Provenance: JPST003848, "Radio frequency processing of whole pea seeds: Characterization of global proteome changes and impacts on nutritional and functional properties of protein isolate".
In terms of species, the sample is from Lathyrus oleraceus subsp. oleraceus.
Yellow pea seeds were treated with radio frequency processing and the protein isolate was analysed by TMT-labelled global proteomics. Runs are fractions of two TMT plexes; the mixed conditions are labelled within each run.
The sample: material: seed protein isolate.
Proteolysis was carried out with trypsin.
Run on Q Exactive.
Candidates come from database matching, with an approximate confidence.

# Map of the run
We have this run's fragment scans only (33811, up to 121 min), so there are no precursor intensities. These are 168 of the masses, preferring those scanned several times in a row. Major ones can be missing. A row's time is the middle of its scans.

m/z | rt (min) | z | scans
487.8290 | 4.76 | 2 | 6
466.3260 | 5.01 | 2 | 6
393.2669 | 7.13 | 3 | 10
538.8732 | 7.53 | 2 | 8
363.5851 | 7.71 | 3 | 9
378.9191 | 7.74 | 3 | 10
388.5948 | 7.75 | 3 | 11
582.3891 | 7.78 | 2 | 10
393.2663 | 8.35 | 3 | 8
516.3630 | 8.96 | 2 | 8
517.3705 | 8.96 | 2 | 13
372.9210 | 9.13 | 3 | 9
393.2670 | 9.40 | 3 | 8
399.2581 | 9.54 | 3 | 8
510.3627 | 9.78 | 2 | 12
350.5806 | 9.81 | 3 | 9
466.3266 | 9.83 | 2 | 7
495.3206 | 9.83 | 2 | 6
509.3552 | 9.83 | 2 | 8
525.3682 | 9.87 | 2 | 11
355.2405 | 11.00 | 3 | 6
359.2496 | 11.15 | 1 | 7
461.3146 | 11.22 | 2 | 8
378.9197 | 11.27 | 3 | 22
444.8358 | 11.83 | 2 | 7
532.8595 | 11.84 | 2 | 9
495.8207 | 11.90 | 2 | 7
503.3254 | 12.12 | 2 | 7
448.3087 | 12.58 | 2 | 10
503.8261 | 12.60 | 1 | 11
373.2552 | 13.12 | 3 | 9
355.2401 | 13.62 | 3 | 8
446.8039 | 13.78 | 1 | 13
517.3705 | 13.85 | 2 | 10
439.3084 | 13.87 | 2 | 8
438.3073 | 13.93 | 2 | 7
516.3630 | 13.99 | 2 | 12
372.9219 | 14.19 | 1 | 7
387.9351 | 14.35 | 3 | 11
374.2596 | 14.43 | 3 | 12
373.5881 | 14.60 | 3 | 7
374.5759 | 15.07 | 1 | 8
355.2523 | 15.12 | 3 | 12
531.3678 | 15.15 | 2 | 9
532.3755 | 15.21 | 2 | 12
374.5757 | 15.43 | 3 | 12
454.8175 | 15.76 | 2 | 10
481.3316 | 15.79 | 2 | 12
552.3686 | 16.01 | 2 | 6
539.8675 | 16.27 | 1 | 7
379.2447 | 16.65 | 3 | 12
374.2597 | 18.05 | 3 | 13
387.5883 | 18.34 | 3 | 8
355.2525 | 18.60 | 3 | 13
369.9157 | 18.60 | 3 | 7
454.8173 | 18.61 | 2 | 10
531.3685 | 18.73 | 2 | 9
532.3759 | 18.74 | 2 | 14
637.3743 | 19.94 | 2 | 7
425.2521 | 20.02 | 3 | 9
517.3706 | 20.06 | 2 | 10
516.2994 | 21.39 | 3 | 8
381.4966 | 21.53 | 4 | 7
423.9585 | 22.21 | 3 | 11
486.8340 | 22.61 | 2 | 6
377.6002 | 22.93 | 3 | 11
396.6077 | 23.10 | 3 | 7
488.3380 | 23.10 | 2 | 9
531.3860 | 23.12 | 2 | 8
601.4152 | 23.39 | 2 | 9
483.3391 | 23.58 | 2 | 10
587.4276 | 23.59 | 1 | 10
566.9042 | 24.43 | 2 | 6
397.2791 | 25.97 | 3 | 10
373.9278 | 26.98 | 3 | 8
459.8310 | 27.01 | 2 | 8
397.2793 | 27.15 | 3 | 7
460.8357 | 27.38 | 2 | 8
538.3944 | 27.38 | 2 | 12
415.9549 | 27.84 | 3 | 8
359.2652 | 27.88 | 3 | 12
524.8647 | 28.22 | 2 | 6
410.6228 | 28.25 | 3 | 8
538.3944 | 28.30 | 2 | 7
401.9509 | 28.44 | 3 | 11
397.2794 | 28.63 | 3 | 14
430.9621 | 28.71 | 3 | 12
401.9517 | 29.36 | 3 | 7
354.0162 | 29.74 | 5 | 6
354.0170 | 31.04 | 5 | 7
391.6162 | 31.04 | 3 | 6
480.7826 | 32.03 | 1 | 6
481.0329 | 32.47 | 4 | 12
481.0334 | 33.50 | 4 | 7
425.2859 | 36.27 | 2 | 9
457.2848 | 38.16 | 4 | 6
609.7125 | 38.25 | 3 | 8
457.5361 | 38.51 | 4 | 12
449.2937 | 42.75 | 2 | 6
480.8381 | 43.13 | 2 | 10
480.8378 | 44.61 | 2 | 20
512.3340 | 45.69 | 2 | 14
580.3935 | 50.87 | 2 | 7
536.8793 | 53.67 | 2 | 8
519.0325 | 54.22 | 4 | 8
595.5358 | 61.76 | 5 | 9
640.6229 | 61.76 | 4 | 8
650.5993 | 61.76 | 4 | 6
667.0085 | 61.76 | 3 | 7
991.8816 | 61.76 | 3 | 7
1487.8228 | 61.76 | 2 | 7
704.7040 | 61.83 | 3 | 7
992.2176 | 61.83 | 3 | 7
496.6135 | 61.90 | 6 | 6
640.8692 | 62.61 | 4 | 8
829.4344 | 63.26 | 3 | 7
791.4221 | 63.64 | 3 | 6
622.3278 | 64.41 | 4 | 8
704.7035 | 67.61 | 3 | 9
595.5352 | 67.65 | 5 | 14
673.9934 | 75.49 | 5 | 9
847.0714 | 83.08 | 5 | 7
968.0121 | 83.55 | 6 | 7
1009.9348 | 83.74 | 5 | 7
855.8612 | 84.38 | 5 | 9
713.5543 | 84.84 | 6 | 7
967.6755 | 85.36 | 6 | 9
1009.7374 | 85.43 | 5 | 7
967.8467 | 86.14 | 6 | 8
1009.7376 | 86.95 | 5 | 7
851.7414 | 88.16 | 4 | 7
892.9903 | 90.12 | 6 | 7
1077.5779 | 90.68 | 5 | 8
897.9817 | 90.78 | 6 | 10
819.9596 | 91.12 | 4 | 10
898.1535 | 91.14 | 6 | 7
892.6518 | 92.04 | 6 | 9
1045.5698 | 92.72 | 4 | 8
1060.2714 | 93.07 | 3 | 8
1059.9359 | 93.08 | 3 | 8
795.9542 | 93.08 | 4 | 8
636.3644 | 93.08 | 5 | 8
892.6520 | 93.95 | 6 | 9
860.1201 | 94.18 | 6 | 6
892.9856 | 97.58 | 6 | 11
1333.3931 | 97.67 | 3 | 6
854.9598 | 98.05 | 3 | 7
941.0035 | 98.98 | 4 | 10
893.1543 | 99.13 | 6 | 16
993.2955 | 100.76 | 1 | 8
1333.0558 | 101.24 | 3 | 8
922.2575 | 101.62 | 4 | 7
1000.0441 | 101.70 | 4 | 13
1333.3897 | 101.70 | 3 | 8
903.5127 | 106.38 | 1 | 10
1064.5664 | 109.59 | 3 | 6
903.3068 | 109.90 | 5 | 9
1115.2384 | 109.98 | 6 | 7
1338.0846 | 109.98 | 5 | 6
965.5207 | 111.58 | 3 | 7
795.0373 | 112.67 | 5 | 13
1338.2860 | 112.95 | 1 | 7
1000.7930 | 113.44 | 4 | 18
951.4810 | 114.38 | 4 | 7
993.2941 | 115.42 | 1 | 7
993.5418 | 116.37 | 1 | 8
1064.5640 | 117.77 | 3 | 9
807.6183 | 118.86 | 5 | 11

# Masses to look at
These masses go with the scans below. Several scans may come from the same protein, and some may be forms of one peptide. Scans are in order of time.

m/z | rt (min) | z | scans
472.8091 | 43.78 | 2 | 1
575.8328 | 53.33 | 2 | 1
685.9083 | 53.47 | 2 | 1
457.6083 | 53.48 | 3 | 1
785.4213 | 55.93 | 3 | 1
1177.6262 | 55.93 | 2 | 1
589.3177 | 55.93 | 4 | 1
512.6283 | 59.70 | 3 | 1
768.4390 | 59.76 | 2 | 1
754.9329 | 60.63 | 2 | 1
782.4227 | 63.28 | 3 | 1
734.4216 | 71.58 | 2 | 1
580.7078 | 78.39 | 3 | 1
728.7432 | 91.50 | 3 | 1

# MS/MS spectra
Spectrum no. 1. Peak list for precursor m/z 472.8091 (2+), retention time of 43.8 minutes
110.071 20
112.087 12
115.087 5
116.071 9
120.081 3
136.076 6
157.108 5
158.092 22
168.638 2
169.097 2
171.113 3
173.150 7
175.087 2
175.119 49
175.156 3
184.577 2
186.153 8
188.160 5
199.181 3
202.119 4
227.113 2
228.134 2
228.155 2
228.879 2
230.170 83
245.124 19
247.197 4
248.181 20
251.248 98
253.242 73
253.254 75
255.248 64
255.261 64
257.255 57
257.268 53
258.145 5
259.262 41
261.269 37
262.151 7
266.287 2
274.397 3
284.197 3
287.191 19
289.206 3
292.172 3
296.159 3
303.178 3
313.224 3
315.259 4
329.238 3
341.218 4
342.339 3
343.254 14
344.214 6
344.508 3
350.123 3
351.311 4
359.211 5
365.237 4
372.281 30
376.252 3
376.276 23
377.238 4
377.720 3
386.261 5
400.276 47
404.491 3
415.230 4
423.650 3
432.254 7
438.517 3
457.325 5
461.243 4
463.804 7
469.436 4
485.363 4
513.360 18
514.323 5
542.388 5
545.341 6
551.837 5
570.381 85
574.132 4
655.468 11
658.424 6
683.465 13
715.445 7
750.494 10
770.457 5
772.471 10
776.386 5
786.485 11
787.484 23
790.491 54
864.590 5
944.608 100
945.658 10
Peak identities: y_1 = 175.119; y_2 = 262.151; y_4 = 432.254; y_5 = 545.341; b_1 = 329.238; b_2 = 400.276; b_3 = 513.360; b_4 = 570.381; b_5 = 683.465; y_1-H2O = 157.108; y_1-NH3 = 158.092; y_2-NH3 = 245.124; y_4-NH3 = 415.230; a_2 = 372.281; a_3 = 485.363; a_4 = 542.388; a_5 = 655.468; parent-H2O++ = 463.804; parent = 944.608; int GLS = 258.145; int IGL = 284.197; Imm-R-NH3 = 112.087; tag ion = 230.170
Proposed sequence: [+229.1629]-VAIGLSR, 0.25 or [+229.1629]-VALGLSR, 0.25 or [+229.1629]-VALGISR, 0.25
The sequence fits with Ile and with Leu.
Protein: non-specific serine/threonine protein kinase (KIW84_055256, A0A9D5AFK4), if the peptide is right

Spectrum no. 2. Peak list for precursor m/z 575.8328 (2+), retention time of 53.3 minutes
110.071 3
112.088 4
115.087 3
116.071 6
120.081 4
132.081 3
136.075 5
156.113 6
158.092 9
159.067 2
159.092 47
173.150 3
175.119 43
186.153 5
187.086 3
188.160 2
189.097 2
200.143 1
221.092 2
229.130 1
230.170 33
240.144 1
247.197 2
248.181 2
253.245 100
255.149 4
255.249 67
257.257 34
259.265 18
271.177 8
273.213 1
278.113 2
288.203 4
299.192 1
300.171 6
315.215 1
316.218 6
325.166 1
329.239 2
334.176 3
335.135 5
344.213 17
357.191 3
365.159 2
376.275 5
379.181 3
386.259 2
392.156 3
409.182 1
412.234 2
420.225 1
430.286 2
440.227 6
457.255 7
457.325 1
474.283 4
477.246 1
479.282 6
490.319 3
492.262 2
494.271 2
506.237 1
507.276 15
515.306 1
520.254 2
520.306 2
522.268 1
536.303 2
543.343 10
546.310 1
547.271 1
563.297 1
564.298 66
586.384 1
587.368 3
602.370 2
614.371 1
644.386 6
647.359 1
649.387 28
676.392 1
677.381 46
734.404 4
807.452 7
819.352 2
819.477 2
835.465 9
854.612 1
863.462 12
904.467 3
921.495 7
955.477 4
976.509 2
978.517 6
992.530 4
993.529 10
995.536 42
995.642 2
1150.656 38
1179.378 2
Peak identities: y_1 = 175.119; y_2 = 288.203; y_3 = 474.283; y_4 = 587.368; y_5 = 644.386; y_6 = 807.452; b_1 = 344.213; b_2 = 507.276; b_3 = 564.298; b_4 = 677.381; b_5 = 863.462; y_1-NH3 = 158.092; y_2-NH3 = 271.177; y_3-NH3 = 457.255; b_3-NH3 = 547.271; a_1 = 316.218; a_2 = 479.282; a_3 = 536.303; a_4 = 649.387; a_5 = 835.465; parent = 1150.656; int YGI = 334.176; int GIW = 357.191; int YGIW = 520.254; Imm-R-NH3 = 112.088; Imm-Y = 136.075; Imm-W = 159.092; tag ion = 230.170
Proposed sequence: [+229.1629]-NYGIWLR, 0.99
Protein: 60S ribosomal protein L18a-2 (KIW84_015067, A0A9D5GZV6)

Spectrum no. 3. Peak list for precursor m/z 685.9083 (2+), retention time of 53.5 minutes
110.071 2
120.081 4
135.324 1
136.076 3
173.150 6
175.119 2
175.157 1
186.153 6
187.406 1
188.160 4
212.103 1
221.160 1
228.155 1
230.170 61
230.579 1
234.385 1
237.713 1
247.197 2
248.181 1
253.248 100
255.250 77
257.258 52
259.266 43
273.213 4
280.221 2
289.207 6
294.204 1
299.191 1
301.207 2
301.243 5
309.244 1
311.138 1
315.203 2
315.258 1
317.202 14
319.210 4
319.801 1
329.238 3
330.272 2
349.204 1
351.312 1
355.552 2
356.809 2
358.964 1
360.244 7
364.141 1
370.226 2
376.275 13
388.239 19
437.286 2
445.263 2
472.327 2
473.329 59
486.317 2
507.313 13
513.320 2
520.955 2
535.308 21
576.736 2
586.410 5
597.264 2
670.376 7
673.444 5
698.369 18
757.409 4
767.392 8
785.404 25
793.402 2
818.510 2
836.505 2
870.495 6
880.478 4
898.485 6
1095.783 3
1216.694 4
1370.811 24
Peak identities: y_1 = 376.275; y_2 = 473.329; y_3 = 586.410; y_4 = 673.444; y_5 = 836.505; b_1 = 317.202; b_2 = 388.239; b_3 = 535.308; b_4 = 698.369; b_5 = 785.404; b_6 = 898.485; b_2-H2O = 370.226; b_5-H2O = 767.392; b_6-H2O = 880.478; a_1 = 289.207; a_2 = 360.244; a_3 = 507.313; a_4 = 670.376; a_5 = 757.409; a_6 = 870.495; parent = 1370.811; Imm-F = 120.081; Imm-Y = 136.076; tag ion = 230.170
Proposed sequence: [+229.1629]-SAFYSLPK[+229.1629], 0.99
Protein: NTF2-like domain-containing protein (KIW84_064664, A0A9D4WEY6)

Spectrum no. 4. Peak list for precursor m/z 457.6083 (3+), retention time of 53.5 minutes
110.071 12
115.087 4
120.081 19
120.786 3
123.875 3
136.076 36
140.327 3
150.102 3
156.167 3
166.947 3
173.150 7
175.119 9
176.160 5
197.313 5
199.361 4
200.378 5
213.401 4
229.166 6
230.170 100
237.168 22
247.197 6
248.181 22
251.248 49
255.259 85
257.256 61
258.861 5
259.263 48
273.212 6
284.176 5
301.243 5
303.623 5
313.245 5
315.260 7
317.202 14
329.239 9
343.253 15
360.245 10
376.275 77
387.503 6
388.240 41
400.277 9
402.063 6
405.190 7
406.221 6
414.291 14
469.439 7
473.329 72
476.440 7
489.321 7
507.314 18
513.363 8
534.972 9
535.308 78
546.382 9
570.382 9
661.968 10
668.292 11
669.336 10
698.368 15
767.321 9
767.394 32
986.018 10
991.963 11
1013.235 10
The same neutral mass as scan 3, at another charge and at about the same time. The peaks in common include that scan's b_1, b_2, b_3, b_4, y_1 and y_2.
Peak identities: y_1 = 376.275; y_2 = 473.329; y_2++ = 237.168; b_1 = 317.202; b_2 = 388.240; b_3 = 535.308; b_4 = 698.368; b_5-H2O = 767.394; a_2 = 360.245; a_3 = 507.314; Imm-F = 120.081; Imm-Y = 136.076; tag ion = 230.170
Proposed sequence: [+229.1629]-SAFYSLPK[+229.1629], 0.98
Protein: NTF2-like domain-containing protein (KIW84_064664, A0A9D4WEY6)

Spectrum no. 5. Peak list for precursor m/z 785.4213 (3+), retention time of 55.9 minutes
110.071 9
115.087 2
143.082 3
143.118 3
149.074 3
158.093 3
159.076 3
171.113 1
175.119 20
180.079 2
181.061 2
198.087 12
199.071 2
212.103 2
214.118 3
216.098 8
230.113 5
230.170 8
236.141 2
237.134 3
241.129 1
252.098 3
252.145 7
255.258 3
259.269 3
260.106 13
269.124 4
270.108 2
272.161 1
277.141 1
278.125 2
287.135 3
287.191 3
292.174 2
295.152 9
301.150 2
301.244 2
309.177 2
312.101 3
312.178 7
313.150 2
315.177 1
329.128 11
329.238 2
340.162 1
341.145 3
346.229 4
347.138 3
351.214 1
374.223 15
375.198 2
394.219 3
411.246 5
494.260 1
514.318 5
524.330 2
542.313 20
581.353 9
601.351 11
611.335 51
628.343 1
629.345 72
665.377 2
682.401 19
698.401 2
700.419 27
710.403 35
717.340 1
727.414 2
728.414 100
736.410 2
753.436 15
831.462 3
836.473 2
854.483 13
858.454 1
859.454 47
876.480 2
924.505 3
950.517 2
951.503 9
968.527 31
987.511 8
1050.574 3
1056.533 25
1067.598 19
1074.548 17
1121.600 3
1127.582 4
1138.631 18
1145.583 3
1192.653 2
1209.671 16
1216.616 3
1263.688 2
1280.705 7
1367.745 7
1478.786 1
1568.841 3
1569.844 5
Peak identities: y_1 = 175.119; y_2 = 312.178; y_3 = 411.246; y_4 = 524.330; y_5 = 581.353; y_6 = 682.401; y_7 = 753.436; y_8 = 854.483; y_9 = 968.527; y_10 = 1067.598; y_11 = 1138.631; y_12 = 1209.671; y_13 = 1280.705; y_14 = 1367.745; b_1 = 287.191; b_2 = 374.223; b_4 = 542.313; b_5 = 629.345; b_6 = 728.414; b_7 = 859.454; b_8 = 987.511; b_9 = 1074.548; b_10 = 1145.583; b_11 = 1216.616; y_1-NH3 = 158.093; y_2-NH3 = 295.152; y_3-NH3 = 394.219; y_6-NH3 = 665.377; y_7-NH3 = 736.410; y_8-H2O = 836.473; y_9-H2O = 950.517; y_9-NH3 = 951.503; y_10-NH3 = 1050.574; y_11-NH3 = 1121.600; y_12-NH3 = 1192.653; y_13-NH3 = 1263.688; b_5-H2O = 611.335; b_6-H2O = 710.403; b_9-H2O = 1056.533; a_2 = 346.229; a_4 = 514.318; a_5 = 601.351; a_6 = 700.419; a_7 = 831.462; int AA-CO = 115.087; int AA = 143.082; int AV-CO = 143.118; int AS = 159.076; int AV = 171.113; int QS-H2O = 198.087; int SAA-H2O = 212.103; int VN = 214.118; int QS = 216.098; int SAA = 230.113; int VH = 237.134; int MQ = 260.106; int QSA-H2O = 269.124; int TGL = 272.161; int QSA = 287.135; int SAAA = 301.150; int MQS-H2O = 329.128; int MQS = 347.138; Imm-H = 110.071; tag ion = 230.170
Proposed sequence: [+229.1629]-GSPASVMQSAAAVNTATGLVHR, 0.99
Protein: SMP domain-containing protein (KIW84_061670, A0A9D4W6B4)

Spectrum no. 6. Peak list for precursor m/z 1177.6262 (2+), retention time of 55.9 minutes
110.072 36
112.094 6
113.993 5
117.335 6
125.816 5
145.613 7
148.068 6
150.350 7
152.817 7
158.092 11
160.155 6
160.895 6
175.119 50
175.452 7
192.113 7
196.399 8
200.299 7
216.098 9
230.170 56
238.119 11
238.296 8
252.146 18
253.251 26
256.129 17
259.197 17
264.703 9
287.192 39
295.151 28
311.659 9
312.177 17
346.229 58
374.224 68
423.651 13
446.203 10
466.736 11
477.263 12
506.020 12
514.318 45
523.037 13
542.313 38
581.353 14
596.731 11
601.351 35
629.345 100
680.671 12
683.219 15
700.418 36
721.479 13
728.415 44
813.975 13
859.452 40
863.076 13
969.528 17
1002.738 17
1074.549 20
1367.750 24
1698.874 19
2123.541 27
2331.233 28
The same neutral mass as scan 5, in a different charge state and at about the same time. The peaks in common include that scan's b_5, b_6, b_7, b_9, y_1, y_2, y_5 and y_14.
Peak identities: y_1 = 175.119; y_2 = 312.177; y_5 = 581.353; y_14 = 1367.750; b_1 = 287.192; b_2 = 374.224; b_4 = 542.313; b_5 = 629.345; b_6 = 728.415; b_7 = 859.452; b_9 = 1074.549; y_1-NH3 = 158.092; y_2-NH3 = 295.151; a_1 = 259.197; a_2 = 346.229; a_4 = 514.318; a_5 = 601.351; a_6 = 700.418; int QS = 216.098; int SPA-H2O = 238.119; int SPA = 256.129; Imm-H = 110.072; tag ion = 230.170
Proposed sequence: [+229.1629]-GSPASVMQSAAAVNTATGLVHR, 0.99
Protein: SMP domain-containing protein (KIW84_061670, A0A9D4W6B4)

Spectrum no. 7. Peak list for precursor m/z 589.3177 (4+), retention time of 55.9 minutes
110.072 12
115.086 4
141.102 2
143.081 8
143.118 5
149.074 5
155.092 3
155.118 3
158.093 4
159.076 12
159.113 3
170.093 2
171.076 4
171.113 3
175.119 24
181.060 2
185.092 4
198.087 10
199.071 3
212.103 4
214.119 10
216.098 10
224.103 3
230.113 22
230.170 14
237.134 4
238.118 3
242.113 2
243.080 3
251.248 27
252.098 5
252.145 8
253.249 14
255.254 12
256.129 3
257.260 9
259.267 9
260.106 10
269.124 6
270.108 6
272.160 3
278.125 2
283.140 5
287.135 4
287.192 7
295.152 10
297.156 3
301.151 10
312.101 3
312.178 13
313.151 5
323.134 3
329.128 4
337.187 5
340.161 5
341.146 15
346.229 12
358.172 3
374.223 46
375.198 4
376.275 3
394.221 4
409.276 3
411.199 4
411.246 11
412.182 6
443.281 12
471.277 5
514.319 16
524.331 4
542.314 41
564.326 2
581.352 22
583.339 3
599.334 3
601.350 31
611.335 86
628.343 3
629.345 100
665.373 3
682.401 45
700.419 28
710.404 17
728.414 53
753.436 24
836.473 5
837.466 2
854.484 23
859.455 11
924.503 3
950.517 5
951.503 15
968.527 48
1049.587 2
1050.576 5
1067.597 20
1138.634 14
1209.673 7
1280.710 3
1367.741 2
The same neutral mass as scan 5, in a different charge state and at about the same time. The peaks in common include scan 5's y_7, y_8, y_9, y_10, y_11, y_12, y_13 and y_14.
Peak identities: y_1 = 175.119; y_2 = 312.178; y_3 = 411.246; y_4 = 524.331; y_5 = 581.352; y_6 = 682.401; y_7 = 753.436; y_8 = 854.484; y_9 = 968.527; y_10 = 1067.597; y_11 = 1138.634; y_12 = 1209.673; y_13 = 1280.710; y_14 = 1367.741; b_1 = 287.192; b_2 = 374.223; b_3 = 471.277; b_4 = 542.314; b_5 = 629.345; b_6 = 728.414; b_7 = 859.455; y_1-NH3 = 158.093; y_2-NH3 = 295.152; y_3-NH3 = 394.221; y_5-NH3 = 564.326; y_6-NH3 = 665.373; y_8-H2O = 836.473; y_8-NH3 = 837.466; y_9-H2O = 950.517; y_9-NH3 = 951.503; y_10-H2O = 1049.587; y_10-NH3 = 1050.576; b_5-H2O = 611.335; b_6-H2O = 710.404; a_2 = 346.229; a_3 = 443.281; a_4 = 514.319; a_5 = 601.350; a_6 = 700.419; int AA-CO = 115.086; int AA = 143.081; int AV-CO = 143.118; int AS = 159.076; int AV = 171.113; int SP = 185.092; int QS-H2O = 198.087; int SAA-H2O = 212.103; int VN = 214.119; int QS = 216.098; int SAA = 230.113; int VH = 237.134; int SPA-H2O = 238.118; int SPA = 256.129; int MQ = 260.106; int QSA-H2O = 269.124; int TGL = 272.160; int QSA = 287.135; int SAAA = 301.151; int QSAA = 358.172; Imm-H = 110.072; tag ion = 230.170
Proposed sequence: [+229.1629]-GSPASVMQSAAAVNTATGLVHR, 0.99
Protein: SMP domain-containing protein (KIW84_061670, A0A9D4W6B4)

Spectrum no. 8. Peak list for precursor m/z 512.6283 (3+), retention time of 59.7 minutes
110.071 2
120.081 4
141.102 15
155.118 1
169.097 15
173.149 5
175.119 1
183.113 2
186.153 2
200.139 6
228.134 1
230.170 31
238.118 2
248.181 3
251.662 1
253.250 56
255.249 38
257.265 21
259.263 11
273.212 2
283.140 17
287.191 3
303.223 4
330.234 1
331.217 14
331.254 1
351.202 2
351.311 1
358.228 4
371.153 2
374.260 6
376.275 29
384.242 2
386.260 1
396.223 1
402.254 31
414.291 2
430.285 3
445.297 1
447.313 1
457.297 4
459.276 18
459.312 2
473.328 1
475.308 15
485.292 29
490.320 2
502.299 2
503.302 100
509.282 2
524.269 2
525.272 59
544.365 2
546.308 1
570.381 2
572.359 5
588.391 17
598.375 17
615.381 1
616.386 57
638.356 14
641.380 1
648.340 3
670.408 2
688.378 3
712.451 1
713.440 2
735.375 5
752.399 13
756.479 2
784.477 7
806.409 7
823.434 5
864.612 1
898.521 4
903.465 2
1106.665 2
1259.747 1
Peak identities: y_1 = 376.275; y_2 = 525.272; y_3 = 638.356; y_4 = 752.399; y_5 = 823.434; b_1 = 331.217; b_2 = 402.254; b_3 = 503.302; b_4 = 616.386; b_5 = 713.440; b_6 = 784.477; b_7 = 898.521; y_4-NH3 = 735.375; y_5-NH3 = 806.409; y_6-NH3 = 903.465; b_2-H2O = 384.242; b_3-H2O = 485.292; b_4-H2O = 598.375; a_1 = 303.223; a_2 = 374.260; a_3 = 475.308; a_4 = 588.391; a_6 = 756.479; int PA-CO = 141.102; int PA = 169.097; int NL-CO = 200.139; int NL = 228.134; int PAN = 283.140; int IPAN = 396.223; tag ion = 230.170
Proposed sequence: [+229.1629]-TATIPANLC[+45.9877]K[+229.1629], 0.90
Protein: 60S ribosomal protein L18a-2 (KIW84_015067, A0A9D5GZV6)

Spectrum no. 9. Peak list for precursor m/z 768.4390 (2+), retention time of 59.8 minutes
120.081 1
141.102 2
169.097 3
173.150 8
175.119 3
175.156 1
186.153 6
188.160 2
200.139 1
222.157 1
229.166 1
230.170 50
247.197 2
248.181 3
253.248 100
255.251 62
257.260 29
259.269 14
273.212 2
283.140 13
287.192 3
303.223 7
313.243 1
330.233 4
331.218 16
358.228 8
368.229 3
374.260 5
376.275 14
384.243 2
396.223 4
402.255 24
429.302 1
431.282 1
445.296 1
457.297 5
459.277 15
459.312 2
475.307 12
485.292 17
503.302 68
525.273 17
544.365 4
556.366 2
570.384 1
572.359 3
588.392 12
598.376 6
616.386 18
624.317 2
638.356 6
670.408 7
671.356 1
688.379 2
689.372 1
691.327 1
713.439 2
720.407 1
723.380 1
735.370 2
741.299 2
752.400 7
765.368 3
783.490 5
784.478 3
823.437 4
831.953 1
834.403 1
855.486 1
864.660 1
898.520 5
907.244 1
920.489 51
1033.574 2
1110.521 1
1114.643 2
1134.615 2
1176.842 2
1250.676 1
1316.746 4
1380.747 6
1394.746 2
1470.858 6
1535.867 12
The same neutral mass as scan 8, in a different charge state and at about the same time. Recurring here: that scan's b_5, b_6, b_7, y_1, y_2, y_3, y_4 and y_5.
Peak identities: y_1 = 376.275; y_2 = 525.273; y_3 = 638.356; y_4 = 752.400; y_5 = 823.437; y_6 = 920.489; y_7 = 1033.574; y_8 = 1134.615; b_1 = 331.218; b_2 = 402.255; b_3 = 503.302; b_4 = 616.386; b_5 = 713.439; b_6 = 784.478; b_7 = 898.520; y_4-NH3 = 735.370; b_2-H2O = 384.243; b_3-H2O = 485.292; b_4-H2O = 598.376; a_1 = 303.223; a_2 = 374.260; a_3 = 475.307; a_4 = 588.392; parent = 1535.867; int PAN = 283.140; int IPAN = 396.223; tag ion = 230.170
Proposed sequence: [+229.1629]-TATIPANLC[+45.9877]K[+229.1629], 0.90
Protein: 60S ribosomal protein L18a-2 (KIW84_015067, A0A9D5GZV6)

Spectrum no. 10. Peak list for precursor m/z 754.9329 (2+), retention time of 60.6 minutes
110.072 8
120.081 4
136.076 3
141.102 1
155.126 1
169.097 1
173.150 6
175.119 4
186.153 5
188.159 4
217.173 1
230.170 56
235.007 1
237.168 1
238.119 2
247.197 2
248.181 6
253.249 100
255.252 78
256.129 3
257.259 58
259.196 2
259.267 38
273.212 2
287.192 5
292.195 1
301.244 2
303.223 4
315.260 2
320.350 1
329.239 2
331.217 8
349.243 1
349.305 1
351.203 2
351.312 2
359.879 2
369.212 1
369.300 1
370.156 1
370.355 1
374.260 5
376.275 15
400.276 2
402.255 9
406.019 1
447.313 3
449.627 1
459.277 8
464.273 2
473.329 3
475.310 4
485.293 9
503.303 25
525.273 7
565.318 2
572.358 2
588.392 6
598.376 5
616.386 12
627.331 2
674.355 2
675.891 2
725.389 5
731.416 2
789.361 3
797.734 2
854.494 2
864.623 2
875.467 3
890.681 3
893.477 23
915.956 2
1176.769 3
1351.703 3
Peak identities: y_1 = 376.275; y_2 = 525.273; y_4 = 725.389; y_6 = 893.477; b_1 = 331.217; b_2 = 402.255; b_3 = 503.303; b_4 = 616.386; y_6-H2O = 875.467; b_3-H2O = 485.293; b_4-H2O = 598.376; a_1 = 303.223; a_2 = 374.260; a_3 = 475.310; a_4 = 588.392; int PAS-H2O = 238.119; int PAS = 256.129; int IPAS = 369.212; tag ion = 230.170
Proposed sequence: [+229.1629]-TATIPASLC[+45.9877]K[+229.1629], 0.90
Protein: a variant or close relative of 60S ribosomal protein L18a-2 (KIW84_015067, A0A9D5GZV6)

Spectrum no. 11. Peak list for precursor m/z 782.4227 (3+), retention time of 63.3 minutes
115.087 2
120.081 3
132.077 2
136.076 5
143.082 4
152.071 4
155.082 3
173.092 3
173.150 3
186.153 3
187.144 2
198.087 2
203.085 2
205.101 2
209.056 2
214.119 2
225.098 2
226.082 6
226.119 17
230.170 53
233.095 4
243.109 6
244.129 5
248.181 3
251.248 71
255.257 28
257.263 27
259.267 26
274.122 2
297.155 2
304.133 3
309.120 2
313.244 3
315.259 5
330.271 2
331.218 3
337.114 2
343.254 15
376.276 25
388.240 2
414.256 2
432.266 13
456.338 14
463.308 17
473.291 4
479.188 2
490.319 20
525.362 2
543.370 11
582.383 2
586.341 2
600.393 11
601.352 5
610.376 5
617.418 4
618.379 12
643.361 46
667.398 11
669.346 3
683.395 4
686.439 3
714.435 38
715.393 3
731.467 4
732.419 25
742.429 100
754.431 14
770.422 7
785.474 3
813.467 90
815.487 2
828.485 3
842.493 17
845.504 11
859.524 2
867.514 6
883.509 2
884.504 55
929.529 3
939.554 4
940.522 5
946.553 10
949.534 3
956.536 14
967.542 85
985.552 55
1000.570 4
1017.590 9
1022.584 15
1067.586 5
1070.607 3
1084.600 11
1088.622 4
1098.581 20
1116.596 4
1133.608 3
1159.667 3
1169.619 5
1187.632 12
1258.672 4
Peak identities: -
Proposed sequence: no peptide assigned

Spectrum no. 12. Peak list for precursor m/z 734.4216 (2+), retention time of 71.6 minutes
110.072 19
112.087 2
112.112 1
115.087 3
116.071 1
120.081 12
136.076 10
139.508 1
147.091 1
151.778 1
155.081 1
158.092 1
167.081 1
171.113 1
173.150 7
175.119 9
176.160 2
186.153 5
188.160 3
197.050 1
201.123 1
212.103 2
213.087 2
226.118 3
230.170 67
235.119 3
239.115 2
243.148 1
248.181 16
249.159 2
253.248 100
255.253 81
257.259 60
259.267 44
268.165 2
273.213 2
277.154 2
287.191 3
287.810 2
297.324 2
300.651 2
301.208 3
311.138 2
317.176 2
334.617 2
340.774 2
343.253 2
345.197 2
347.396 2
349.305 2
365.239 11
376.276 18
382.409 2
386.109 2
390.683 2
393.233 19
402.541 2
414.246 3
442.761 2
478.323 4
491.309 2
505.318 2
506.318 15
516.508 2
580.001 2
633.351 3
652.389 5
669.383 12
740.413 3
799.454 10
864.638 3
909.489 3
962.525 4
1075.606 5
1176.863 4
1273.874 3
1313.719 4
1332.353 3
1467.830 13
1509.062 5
Peak identities: y_1 = 376.276; y_2 = 505.318; y_3 = 652.389; y_4 = 799.454; y_5 = 962.525; y_6 = 1075.606; b_1 = 393.233; b_2 = 506.318; b_3 = 669.383; a_1 = 365.239; a_2 = 478.323; parent = 1467.830; Imm-F = 120.081; Imm-Y = 136.076; tag ion = 230.170
Proposed sequence: [+229.1629]-YLYFFEK[+229.1629], 0.99
Protein: Vacuolar protein sorting-associated protein 35 (KIW84_024453, A0A9D5B7Q8)

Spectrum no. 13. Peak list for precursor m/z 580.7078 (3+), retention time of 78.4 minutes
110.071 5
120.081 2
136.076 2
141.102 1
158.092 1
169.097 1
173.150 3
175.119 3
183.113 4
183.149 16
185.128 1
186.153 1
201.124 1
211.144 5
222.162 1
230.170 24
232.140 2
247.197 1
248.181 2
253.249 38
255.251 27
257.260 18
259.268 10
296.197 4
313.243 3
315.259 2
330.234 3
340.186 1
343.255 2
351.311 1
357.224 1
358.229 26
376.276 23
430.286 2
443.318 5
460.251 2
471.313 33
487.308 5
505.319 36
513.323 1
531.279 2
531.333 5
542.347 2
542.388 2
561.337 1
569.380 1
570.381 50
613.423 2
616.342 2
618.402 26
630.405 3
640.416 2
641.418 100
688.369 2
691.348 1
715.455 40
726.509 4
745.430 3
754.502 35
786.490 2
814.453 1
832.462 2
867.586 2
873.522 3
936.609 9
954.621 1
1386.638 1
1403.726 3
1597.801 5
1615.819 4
Peak identities: y_1 = 376.276; y_2 = 505.319; y_3 = 618.402; y_4 = 715.455; y_5 = 786.490; y_6 = 873.522; b_1 = 358.229; b_2 = 471.313; b_3 = 570.381; b_4 = 641.418; b_5 = 754.502; b_6 = 867.586; b_7 = 954.621; y_2-H2O = 487.308; b_7-H2O = 936.609; a_1 = 330.234; a_2 = 443.318; a_3 = 542.388; a_4 = 613.423; a_5 = 726.509; int AP-CO = 141.102; int AP = 169.097; int LS-H2O = 183.113; int PL-CO = 183.149; int AL = 185.128; int LS = 201.124; int PL = 211.144; int PLE = 340.186; tag ion = 230.170
Proposed sequence: [+229.1629]-QIVALLSAPLEK[+229.1629], 0.99
Protein: Vacuolar protein sorting-associated protein 35 (KIW84_024453, A0A9D5B7Q8)

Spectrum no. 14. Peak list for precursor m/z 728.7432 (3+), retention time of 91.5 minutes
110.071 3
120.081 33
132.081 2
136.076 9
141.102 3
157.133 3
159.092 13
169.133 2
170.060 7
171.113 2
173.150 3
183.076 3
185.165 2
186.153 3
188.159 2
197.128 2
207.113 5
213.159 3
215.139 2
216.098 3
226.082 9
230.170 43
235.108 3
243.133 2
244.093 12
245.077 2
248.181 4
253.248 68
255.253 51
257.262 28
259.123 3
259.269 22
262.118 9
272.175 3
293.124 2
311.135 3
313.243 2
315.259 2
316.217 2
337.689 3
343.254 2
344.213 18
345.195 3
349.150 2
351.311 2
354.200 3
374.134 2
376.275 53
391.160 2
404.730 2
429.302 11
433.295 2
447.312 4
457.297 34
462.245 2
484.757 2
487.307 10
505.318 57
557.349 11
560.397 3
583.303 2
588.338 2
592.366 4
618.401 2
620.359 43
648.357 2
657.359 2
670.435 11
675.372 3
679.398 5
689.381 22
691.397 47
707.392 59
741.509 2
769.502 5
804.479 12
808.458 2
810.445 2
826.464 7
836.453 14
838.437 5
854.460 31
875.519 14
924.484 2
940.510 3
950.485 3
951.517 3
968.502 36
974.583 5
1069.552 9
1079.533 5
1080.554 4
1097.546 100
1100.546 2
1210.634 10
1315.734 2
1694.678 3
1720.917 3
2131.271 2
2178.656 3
Peak identities: y_1 = 376.275; y_2 = 505.318; y_3 = 691.397; y_4 = 804.479; y_5 = 875.519; y_6 = 974.583; b_1 = 344.213; b_2 = 457.297; b_3 = 620.359; b_4 = 707.392; b_5 = 854.460; b_6 = 968.502; b_7 = 1097.546; b_8 = 1210.634; y_2-H2O = 487.307; y_3-NH3++ = 337.689; b_4-H2O = 689.381; b_5-H2O = 836.453; b_6-H2O = 950.485; b_7-H2O = 1079.533; a_1 = 316.217; a_2 = 429.302; a_3 = 592.366; a_4 = 679.398; a_5 = 826.464; a_6 = 940.510; a_7 = 1069.552; int VA = 171.113; int LV-CO = 185.165; int SF-CO = 207.113; int LV = 213.159; int EL-CO = 215.139; int NE-CO = 216.098; int NE-H2O = 226.082; int SF = 235.108; int EL = 243.133; int NE = 244.093; int FN = 262.118; int SFN = 349.150; int FNE = 391.160; Imm-F = 120.081; Imm-Y = 136.076; Imm-W = 159.092; tag ion = 230.170
Proposed sequence: [+229.1629]-NIYSFNELVALWEK[+229.1629], 0.99
Protein: Variant 3, Phenylcoumaran benzylic ether reductase Betv6 (KIW84_050533, A0A9D5A9G6)

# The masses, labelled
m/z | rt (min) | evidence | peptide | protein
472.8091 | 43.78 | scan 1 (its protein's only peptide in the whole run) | [+229.1629]-VAIGLSR (only a guess) | non-specific serine/threonine protein kinase (A0A9D5AFK4), if the peptide is right (rests on one peptide)
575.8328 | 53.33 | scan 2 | [+229.1629]-NYGIWLR | 60S ribosomal protein L18a-2 (A0A9D5GZV6)
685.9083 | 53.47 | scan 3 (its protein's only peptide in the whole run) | [+229.1629]-SAFYSLPK[+229.1629] | NTF2-like domain-containing protein (A0A9D4WEY6) (rests on one peptide)
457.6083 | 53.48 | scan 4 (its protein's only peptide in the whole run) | [+229.1629]-SAFYSLPK[+229.1629] | NTF2-like domain-containing protein (A0A9D4WEY6) (rests on one peptide)
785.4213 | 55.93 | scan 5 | [+229.1629]-GSPASVMQSAAAVNTATGLVHR | SMP domain-containing protein (A0A9D4W6B4)
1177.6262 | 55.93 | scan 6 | [+229.1629]-GSPASVMQSAAAVNTATGLVHR | SMP domain-containing protein (A0A9D4W6B4)
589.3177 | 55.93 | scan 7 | [+229.1629]-GSPASVMQSAAAVNTATGLVHR | SMP domain-containing protein (A0A9D4W6B4)
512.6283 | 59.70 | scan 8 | [+229.1629]-TATIPANLC[+45.9877]K[+229.1629] | 60S ribosomal protein L18a-2 (A0A9D5GZV6)
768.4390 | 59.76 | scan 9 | [+229.1629]-TATIPANLC[+45.9877]K[+229.1629] | 60S ribosomal protein L18a-2 (A0A9D5GZV6)
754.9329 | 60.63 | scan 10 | [+229.1629]-TATIPASLC[+45.9877]K[+229.1629] | a variant or close relative of 60S ribosomal protein L18a-2 (A0A9D5GZV6)
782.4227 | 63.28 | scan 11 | unlabelled | -
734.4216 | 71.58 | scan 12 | [+229.1629]-YLYFFEK[+229.1629] | Vacuolar protein sorting-associated protein 35 (A0A9D5B7Q8)
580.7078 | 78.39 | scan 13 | [+229.1629]-QIVALLSAPLEK[+229.1629] | Vacuolar protein sorting-associated protein 35 (A0A9D5B7Q8)
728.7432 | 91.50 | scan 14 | [+229.1629]-NIYSFNELVALWEK[+229.1629] | Variant 3, Phenylcoumaran benzylic ether reductase Betv6 (A0A9D5A9G6)

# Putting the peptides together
- Scans 2, 8, 9 and 10: 3 peptides of 60S ribosomal protein L18a-2 (KIW84_015067, A0A9D5GZV6) or of its close relatives.
- Scans 12 and 13: 2 peptides of Vacuolar protein sorting-associated protein 35 (KIW84_024453, A0A9D5B7Q8). These scans cover residues 391-402 and 724-730 of its 792 residues.